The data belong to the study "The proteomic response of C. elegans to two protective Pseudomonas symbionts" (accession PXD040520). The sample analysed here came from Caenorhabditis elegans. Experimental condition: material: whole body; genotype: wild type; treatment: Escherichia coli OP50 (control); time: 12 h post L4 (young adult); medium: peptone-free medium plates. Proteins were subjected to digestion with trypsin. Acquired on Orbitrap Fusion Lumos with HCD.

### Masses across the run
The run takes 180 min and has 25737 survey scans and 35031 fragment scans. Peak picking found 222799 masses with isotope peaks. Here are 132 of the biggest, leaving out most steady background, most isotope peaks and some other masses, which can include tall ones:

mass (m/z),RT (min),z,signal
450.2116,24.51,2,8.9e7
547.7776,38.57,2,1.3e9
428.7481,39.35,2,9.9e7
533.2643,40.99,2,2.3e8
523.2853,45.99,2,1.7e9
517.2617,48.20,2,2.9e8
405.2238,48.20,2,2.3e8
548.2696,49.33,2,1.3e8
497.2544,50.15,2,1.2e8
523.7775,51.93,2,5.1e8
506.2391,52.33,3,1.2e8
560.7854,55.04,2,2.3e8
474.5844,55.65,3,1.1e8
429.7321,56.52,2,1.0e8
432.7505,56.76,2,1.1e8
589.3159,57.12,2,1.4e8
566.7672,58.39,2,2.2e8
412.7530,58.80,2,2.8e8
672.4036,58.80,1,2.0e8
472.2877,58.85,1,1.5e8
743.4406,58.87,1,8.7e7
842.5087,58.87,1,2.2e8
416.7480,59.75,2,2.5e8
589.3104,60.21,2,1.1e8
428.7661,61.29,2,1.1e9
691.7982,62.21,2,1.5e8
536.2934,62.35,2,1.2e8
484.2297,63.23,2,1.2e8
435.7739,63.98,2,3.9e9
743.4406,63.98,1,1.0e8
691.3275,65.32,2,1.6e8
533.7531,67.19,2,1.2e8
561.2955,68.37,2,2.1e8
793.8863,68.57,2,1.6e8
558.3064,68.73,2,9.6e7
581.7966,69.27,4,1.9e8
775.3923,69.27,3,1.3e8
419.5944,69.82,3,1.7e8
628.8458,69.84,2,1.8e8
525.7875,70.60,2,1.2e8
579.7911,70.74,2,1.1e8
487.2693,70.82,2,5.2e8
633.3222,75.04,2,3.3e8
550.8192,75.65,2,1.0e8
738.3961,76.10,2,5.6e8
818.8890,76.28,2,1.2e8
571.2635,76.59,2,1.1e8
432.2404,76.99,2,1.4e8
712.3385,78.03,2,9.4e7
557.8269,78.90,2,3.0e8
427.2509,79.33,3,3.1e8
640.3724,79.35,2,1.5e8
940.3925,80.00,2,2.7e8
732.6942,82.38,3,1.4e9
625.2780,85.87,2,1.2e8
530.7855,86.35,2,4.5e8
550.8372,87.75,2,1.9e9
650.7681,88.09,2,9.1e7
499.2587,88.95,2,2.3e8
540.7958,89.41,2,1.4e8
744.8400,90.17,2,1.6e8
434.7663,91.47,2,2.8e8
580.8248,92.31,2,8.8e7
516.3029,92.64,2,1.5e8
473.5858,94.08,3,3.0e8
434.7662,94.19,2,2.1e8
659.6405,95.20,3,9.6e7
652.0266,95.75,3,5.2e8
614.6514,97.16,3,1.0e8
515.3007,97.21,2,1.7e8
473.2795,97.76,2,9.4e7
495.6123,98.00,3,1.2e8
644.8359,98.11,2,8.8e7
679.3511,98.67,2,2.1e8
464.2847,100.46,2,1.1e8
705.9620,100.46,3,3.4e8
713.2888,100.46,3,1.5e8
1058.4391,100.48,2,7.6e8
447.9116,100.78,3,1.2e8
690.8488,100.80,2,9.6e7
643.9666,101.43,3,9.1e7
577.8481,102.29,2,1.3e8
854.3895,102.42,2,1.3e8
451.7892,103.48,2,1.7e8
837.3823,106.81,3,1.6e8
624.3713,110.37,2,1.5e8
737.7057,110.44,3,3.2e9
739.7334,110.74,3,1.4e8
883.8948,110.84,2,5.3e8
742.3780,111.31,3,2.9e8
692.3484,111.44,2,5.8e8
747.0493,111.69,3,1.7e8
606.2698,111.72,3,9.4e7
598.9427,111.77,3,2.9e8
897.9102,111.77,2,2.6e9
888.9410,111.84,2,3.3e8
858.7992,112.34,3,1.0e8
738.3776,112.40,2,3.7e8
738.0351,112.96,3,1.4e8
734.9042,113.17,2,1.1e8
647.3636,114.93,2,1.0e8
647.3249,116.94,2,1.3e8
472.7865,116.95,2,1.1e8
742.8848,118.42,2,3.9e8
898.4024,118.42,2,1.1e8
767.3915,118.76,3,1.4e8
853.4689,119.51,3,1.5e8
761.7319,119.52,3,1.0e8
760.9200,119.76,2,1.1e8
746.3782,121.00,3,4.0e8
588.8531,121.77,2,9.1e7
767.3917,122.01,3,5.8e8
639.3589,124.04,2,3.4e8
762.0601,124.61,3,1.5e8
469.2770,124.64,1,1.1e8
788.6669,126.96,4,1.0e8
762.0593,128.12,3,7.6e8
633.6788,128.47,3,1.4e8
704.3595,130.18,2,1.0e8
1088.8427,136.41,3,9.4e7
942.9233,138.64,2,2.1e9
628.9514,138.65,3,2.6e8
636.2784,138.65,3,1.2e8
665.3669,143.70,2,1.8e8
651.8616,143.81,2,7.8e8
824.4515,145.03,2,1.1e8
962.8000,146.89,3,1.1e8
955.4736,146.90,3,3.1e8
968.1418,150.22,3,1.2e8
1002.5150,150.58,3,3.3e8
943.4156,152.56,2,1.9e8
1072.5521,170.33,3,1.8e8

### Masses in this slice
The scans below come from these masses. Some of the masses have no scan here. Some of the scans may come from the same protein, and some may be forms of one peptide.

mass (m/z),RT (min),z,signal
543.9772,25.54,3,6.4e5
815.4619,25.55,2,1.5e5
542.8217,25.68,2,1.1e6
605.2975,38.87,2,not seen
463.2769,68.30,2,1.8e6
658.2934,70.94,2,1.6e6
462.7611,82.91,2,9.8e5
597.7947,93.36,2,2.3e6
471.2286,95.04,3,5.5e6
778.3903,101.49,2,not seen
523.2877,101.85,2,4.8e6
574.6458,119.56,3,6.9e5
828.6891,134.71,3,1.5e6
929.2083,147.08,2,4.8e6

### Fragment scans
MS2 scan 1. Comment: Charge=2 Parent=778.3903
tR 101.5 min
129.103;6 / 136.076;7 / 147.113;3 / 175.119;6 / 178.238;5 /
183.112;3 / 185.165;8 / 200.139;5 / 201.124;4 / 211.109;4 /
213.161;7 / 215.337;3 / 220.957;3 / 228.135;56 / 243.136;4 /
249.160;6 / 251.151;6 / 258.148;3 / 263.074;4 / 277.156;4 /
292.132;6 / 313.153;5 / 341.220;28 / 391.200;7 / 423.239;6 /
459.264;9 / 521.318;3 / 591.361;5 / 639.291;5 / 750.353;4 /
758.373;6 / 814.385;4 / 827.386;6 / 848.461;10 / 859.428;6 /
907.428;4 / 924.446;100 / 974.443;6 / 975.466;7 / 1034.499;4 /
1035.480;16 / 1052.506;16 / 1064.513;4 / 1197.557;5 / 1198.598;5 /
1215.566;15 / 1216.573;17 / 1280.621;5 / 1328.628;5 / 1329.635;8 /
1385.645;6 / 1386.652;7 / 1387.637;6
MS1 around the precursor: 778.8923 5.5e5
Ion assignments:
136.076,Imm-Y
175.119,y1
200.139,a2
211.109,b2-17
228.135,b2
249.160,int. LY-28
277.156,int. LY
292.132,int. YQ
313.153,int. QPS
341.220,b3
391.200,int. NLY
423.239,y3
827.386,y7
907.428,y8-17
924.446,y8
1034.499,y9-18
1035.480,y9-17
1052.506,y9
1197.557,y10-18
1215.566,y10
1216.573,b11-18
Call: LNLYQPSTTDTFR
Chance of being right: 0.99
Lower-ranked matches: nothing close
From: Glucosidase 2 subunit beta (CELE_ZK1307.8, G5EC87)

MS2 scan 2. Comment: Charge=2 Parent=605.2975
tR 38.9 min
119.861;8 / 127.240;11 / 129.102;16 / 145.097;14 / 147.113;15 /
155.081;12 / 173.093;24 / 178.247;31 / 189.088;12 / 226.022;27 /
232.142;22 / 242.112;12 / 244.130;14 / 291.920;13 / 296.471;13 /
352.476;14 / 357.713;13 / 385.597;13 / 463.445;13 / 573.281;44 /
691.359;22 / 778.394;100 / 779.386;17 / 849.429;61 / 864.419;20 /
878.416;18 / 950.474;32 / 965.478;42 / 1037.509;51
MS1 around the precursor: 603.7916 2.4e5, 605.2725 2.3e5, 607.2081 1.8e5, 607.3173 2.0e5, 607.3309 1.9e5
Ion assignments:
145.097,a2
155.081,b2-18
173.093,b2
189.088,int. TS
232.142,y2
242.112,b3-18
691.359,y6
778.394,y7
849.429,y8
950.474,y9
1037.509,y10
Call: ATSTASC(+57.02)SIVGR
Chance of being right: 0.99
Lower-ranked matches: nothing close
From: Major facilitator superfamily (MFS) profile domain-containing protein (C46C2.2, Q18655)

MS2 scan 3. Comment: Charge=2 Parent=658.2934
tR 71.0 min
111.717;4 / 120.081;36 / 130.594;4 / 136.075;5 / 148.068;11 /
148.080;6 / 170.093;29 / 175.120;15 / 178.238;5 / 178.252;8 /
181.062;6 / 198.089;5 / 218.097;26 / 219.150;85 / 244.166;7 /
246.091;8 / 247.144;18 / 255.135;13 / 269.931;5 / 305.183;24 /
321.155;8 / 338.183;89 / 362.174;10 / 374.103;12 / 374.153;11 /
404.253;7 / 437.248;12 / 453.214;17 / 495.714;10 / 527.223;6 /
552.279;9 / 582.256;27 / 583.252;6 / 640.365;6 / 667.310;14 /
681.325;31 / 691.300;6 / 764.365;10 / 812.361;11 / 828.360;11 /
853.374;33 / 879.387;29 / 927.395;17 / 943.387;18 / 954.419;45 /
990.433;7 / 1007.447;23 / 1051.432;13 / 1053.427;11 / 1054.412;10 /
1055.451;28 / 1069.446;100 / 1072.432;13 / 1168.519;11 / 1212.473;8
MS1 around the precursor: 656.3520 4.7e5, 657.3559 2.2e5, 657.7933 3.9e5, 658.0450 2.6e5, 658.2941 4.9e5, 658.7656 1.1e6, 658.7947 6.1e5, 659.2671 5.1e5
Ion assignments:
120.081,Imm-F
136.075,Imm-Y
175.120,y1
219.150,a2
247.144,b2
321.155,y2-17
338.183,y2
362.174,b3
437.248,y3
552.279,y4
667.310,y5
853.374,y7
954.419,y8
1051.432,y9-18
1069.446,y9
1168.519,y10
Call: FVDTGEDDVYR
Chance of being right: 0.99
Lower-ranked matches: nothing close
From: DNA damage-binding protein 1 (ddb-1, Q21554)
Looks chimeric with: NM(+15.99)QDMVEDYR [z=2] - y3 453.214, y4 582.256, y5 681.325, y6 812.361, y7 927.395, y8 1055.451

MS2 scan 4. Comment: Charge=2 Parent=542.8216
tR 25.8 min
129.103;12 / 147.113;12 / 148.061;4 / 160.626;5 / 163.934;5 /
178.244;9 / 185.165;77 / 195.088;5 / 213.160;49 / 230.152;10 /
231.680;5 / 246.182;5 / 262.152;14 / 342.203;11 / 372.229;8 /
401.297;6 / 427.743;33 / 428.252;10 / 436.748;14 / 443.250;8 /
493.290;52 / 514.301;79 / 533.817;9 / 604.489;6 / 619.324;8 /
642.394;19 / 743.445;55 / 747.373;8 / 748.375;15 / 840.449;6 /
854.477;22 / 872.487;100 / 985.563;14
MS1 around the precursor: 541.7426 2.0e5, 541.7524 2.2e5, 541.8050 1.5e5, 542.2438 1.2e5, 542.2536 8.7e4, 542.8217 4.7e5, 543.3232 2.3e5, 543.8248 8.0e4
Ion assignments:
129.103,y1-18
147.113,y1
185.165,a2
213.160,b2
230.152,int. TK
246.182,y2
342.203,b3
372.229,y7^2
427.743,y8-18^2
436.748,y8^2
443.250,b4
493.290,y9^2
514.301,y5
533.817,p-18^2
642.394,y6
743.445,y7
854.477,y8-18
872.487,y8
985.563,y9
Call: VLETKPGNVK
Chance of being right: 0.99
Lower-ranked matches: nothing close
From: peptidylprolyl isomerase (fkb-6, O45418)

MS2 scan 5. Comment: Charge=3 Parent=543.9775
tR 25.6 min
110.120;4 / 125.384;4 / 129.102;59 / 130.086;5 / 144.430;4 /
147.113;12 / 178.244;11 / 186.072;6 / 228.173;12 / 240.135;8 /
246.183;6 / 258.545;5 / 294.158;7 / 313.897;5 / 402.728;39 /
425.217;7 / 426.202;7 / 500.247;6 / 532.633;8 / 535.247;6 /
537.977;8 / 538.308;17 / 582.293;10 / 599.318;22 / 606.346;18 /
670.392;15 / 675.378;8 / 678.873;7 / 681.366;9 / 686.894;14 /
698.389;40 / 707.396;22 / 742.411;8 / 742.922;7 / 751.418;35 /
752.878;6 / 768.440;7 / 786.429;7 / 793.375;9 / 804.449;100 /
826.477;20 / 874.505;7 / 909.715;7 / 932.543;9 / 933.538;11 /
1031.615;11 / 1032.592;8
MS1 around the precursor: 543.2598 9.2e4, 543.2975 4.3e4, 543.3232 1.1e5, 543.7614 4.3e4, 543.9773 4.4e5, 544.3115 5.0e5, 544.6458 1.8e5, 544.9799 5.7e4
Ion assignments:
129.102,y1-18
130.086,y1-17
147.113,y1
228.173,y2-18
240.135,b2-18
246.183,y2
402.728,y8^2
425.217,b4-18
426.202,b4-17
500.247,b5
537.977,p-18^3
538.308,p-17^3
582.293,b6-17
599.318,b6
606.346,y6
670.392,a7
681.366,b7-17
686.894,y14^2
698.389,b7
707.396,y7
742.411,b15^2
751.418,y15^2
786.429,y8-18
804.449,y8
826.477,b8
932.543,y9
1031.615,y10
Call: KEGQGVVKPTTGTTVK
Chance of being right: 0.99
Lower-ranked matches: nothing close
From: peptidylprolyl isomerase (fkb-6, O45418)

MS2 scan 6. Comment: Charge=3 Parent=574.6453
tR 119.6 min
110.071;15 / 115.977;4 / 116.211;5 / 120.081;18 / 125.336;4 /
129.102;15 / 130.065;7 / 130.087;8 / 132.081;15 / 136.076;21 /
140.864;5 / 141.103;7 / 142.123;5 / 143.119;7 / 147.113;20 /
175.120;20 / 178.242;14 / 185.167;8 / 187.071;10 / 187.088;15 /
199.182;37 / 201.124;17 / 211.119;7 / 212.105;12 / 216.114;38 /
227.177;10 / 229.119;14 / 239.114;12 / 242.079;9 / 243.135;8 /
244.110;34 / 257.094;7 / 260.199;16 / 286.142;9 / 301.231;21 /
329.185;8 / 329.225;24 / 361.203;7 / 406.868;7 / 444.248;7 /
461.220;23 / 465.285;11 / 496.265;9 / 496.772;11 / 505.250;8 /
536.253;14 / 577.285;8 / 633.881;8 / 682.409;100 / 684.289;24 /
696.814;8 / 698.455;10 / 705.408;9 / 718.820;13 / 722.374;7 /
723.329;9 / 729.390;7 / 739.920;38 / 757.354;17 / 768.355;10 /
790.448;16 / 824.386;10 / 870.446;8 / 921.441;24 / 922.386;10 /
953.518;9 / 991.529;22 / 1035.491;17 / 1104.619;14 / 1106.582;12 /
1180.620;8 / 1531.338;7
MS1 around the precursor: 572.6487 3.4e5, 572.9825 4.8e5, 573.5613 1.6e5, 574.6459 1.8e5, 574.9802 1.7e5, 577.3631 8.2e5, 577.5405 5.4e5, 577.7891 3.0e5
Ion assignments:
129.102,y1-18
130.087,y1-17
147.113,y1
216.114,a2
244.110,b2
260.199,y2
633.881,y11^2
682.409,y12^2
698.455,y6
739.920,y13^2
Call: GWDPSLPRDPVEILK
Chance of being right: 0.90
Lower-ranked matches: nothing close
From: DNA damage-binding protein 1 (ddb-1, Q21554)

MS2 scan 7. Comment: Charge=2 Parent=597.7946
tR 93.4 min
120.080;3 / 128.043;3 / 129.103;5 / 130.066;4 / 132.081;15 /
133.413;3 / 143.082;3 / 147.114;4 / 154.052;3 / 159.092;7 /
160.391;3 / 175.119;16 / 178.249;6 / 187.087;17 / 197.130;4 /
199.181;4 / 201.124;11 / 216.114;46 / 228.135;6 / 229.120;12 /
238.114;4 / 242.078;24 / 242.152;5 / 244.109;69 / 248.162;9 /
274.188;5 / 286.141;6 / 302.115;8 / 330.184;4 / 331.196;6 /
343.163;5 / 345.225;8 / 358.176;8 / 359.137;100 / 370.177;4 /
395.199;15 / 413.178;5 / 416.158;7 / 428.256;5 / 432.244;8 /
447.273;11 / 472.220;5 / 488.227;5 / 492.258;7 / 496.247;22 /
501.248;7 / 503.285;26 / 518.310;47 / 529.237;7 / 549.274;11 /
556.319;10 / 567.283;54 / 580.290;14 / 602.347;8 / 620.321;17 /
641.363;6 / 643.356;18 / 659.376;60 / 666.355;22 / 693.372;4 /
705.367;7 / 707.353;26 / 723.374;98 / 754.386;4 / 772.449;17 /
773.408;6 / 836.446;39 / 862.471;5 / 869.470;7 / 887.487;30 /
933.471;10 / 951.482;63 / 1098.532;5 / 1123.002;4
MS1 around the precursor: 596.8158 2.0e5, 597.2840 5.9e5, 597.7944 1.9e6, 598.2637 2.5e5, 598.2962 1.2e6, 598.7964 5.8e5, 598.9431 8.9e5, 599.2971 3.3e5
Ion assignments:
129.103,y1-18
147.114,y1
159.092,Imm-W
201.124,int. DL-28
216.114,a2
228.135,int. GVA
229.120,int. DL
244.109,b2
248.162,y2
286.141,int. DLG
302.115,int. WD
331.196,y3-64
359.137,b3
395.199,y3
432.244,y4-64
472.220,b4
496.247,y4
501.248,a5
503.285,y5-64
529.237,b5
549.274,y5-18
567.283,y5
659.376,y7-64
666.355,y6
705.367,y7-18
723.374,y7
887.487,y9-64
933.471,y9-18
951.482,y9
Call: GWDLGVATM(+15.99)TK
Chance of being right: 0.99
Lower-ranked matches: nothing close
From: peptidylprolyl isomerase (fkb-6, O45418)

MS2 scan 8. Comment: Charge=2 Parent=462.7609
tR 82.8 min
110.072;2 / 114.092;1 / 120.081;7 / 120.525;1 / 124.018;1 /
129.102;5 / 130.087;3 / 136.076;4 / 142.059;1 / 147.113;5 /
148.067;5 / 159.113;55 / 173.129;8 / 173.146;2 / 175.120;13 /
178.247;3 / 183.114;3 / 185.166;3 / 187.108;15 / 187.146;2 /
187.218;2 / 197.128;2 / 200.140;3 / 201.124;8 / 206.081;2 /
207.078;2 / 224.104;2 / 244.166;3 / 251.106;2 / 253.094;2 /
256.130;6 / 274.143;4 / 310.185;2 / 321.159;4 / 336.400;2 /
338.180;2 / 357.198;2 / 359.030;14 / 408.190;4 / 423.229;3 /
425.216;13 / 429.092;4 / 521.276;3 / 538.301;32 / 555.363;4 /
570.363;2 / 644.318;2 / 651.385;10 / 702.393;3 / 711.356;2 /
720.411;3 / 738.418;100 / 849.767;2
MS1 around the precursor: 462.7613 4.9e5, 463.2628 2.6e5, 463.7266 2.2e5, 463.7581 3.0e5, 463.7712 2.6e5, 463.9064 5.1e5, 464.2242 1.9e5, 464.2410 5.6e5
Ion assignments:
136.076,Imm-Y
159.113,a2
173.129,int. SL-28
175.120,y1
183.114,int. SL-18
187.108,b2
201.124,int. SL
251.106,int. SY
256.130,b3-18
274.143,b3
321.159,y2-17
338.180,y2
408.190,y3-17
425.216,y3
521.276,y4-17
538.301,y4
651.385,y5
720.411,y6-18
738.418,y6
Call: SVSLLSYR
Chance of being right: 0.99
Lower-ranked matches: nothing close
From: DNA damage-binding protein 1 (ddb-1, Q21554)

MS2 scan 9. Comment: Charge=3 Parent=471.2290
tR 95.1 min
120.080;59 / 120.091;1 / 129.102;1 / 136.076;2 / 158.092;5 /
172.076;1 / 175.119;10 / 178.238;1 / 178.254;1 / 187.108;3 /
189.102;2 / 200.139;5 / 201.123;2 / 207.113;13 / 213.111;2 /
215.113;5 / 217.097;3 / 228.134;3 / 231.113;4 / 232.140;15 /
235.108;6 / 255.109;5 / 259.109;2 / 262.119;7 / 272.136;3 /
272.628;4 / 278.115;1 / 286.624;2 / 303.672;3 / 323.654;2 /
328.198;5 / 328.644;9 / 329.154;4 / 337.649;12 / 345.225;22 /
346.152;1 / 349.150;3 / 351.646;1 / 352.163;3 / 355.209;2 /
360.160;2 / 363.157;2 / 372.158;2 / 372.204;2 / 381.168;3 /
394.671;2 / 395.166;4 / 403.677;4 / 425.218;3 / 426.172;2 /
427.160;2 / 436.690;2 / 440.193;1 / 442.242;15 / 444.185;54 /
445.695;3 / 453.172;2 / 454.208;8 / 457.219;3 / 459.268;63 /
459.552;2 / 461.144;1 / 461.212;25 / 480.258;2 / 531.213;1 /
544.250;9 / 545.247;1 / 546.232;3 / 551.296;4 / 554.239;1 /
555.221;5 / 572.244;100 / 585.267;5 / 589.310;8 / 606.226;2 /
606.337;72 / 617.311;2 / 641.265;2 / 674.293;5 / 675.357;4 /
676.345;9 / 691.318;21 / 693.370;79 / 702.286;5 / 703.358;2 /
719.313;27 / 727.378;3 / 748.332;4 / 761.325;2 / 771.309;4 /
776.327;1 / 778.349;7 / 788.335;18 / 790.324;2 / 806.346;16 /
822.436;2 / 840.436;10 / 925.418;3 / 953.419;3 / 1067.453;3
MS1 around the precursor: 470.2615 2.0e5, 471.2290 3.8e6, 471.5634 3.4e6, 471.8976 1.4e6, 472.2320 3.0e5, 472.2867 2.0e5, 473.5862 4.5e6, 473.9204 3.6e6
Ion assignments:
120.080,Imm-F
158.092,y1-17
175.119,y1
200.139,int. NL-28
207.113,int. FS-28
215.113,y2-17
217.097,int. FS-18
228.134,int. NL
232.140,y2
235.108,int. FS
255.109,b2-17
262.119,int. FN
272.136,b2
278.115,b5-17^2
286.624,b5^2
303.672,y5^2
328.198,y3-17
329.154,b3
345.225,y3
349.150,int. SFN
351.646,b6-17^2
360.160,b6^2
394.671,b7-18^2
395.166,b7-17^2
403.677,b7^2
426.172,b4-18
427.160,b4-17
442.242,y4-17
444.185,b4
457.219,int. RGDQ
459.268,y4
544.250,a5
555.221,b5-17
572.244,b5
589.310,y5-17
606.337,y5
675.357,y6-18
676.345,y6-17
691.318,a6
693.370,y6
702.286,b6-17
719.313,b6
778.349,a7
788.335,b7-18
806.346,b7
840.436,y7
925.418,a8
953.419,b8
1067.453,b9
Call: DRGDQFSFNLGR
Chance of being right: 0.99
Lower-ranked matches: nothing close
From: peptidylprolyl isomerase (fkb-6, O45418)

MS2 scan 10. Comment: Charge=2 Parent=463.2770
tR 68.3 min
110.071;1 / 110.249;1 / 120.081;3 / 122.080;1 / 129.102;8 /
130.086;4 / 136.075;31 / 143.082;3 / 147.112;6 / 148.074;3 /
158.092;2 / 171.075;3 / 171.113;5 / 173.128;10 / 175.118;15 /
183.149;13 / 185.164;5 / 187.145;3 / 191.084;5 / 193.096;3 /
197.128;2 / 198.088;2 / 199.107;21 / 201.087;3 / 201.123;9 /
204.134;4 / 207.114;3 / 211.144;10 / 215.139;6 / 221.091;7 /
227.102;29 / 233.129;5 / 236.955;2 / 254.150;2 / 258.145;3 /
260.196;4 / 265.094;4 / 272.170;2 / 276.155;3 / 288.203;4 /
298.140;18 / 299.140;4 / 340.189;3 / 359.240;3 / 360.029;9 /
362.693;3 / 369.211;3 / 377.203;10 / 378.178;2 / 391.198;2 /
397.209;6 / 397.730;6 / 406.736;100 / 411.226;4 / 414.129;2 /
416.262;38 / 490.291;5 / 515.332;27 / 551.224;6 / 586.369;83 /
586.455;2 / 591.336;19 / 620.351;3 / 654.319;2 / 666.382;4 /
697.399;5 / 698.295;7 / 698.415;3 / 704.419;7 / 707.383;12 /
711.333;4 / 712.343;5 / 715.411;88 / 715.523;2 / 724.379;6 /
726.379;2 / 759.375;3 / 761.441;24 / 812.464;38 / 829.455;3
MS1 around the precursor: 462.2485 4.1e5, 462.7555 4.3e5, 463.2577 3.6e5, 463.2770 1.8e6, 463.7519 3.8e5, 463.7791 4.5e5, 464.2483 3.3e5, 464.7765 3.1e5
Ion assignments:
158.092,y1-17
171.113,int. AV
175.118,y1
183.149,a2
199.107,int. PE-28
201.087,int. EA
211.144,b2
227.102,int. PE
288.203,y2
298.140,int. PEA
340.189,b3
359.240,y3
397.209,int. PEAV
397.730,y8-18^2
406.736,y8^2
411.226,b4
416.262,y4
515.332,y5
586.369,y6
697.399,y7-18
715.411,y7
812.464,y8
Call: LPEAVGAIR
Chance of being right: 0.99
Lower-ranked matches: nothing close
From: Signal recognition particle subunit SRP72 (srpa-72, P91240)

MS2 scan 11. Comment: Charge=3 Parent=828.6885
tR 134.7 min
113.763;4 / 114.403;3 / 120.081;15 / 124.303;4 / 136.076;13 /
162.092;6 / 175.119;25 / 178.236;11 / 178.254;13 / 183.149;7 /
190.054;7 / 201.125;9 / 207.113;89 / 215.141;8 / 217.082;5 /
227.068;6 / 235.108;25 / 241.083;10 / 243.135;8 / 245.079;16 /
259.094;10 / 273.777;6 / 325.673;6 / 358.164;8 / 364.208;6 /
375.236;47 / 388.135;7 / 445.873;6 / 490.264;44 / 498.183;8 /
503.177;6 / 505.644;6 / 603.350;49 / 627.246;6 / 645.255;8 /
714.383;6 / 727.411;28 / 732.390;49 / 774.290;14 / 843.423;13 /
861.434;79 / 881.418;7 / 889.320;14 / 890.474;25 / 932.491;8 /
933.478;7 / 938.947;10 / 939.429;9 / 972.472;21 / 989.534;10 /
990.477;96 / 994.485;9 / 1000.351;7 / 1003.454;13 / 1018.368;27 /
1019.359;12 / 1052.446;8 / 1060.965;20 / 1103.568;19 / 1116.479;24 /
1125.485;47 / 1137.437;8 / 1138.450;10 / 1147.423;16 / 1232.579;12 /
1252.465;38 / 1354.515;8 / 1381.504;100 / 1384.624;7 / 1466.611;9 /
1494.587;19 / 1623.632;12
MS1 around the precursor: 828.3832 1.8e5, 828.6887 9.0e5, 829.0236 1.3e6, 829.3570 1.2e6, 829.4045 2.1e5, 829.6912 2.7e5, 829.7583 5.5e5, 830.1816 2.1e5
Ion assignments:
120.081,Imm-F
175.119,y1
201.125,int. SI
207.113,a2
215.141,int. EI-28
217.082,int. ED-28
227.068,int. ED-18
235.108,b2
241.083,int. EE-18
243.135,int. EI
245.079,int. ED
259.094,int. EE
358.164,int. DEI
375.236,y3
388.135,int. EEE
490.264,y4
603.350,y5
714.383,y6-18
732.390,y6
843.423,y7-18
861.434,y7
881.418,y14^2
972.472,y8-18
990.477,y8
1003.454,y16^2
1052.446,y17-17^2
1060.965,y17^2
1103.568,y9
1116.479,y18-18^2
1125.485,y18^2
1137.437,b9
1138.450,b9 13C
1252.465,b10
1381.504,b11
1494.587,b12
1623.632,b13
Call: SFEDEDREEDEIEEELDSIR
Chance of being right: 0.99
Lower-ranked matches: nothing close
From: Signal recognition particle subunit SRP72 (srpa-72, P91240)

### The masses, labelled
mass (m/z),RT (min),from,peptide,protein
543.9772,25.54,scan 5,KEGQGVVKPTTGTTVK,fkb-6
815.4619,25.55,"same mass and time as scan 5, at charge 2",KEGQGVVKPTTGTTVK,fkb-6
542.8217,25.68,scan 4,VLETKPGNVK,fkb-6
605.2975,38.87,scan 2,ATSTASC(+57.02)SIVGR,C46C2.2
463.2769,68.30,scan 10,LPEAVGAIR,srpa-72
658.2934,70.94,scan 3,FVDTGEDDVYR,ddb-1
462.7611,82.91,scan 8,SVSLLSYR,ddb-1
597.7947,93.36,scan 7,GWDLGVATM(+15.99)TK,fkb-6
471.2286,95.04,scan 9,DRGDQFSFNLGR,fkb-6
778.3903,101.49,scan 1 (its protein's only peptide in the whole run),LNLYQPSTTDTFR,Glucosidase 2 subunit beta (G5EC87) (rests on one peptide)
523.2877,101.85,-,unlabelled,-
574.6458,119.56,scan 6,GWDPSLPRDPVEILK,ddb-1
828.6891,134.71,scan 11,SFEDEDREEDEIEEELDSIR,srpa-72
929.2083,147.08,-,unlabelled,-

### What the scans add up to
- Scans 3, 6 and 8: 3 peptides of DNA damage-binding protein 1 (ddb-1, Q21554). These scans cover residues 163-173, 924-931 and 1111-1125 of its 1134 residues.
- Scans 4, 5, 7 and 9: 4 peptides of peptidylprolyl isomerase (fkb-6, O45418). These scans cover residues 22-37, 55-66, 72-82 and 329-338 of its 431 residues.
- Scans 10 and 11: 2 peptides of Signal recognition particle subunit SRP72 (srpa-72, P91240). These scans cover residues 204-223 and 375-383 of its 635 residues.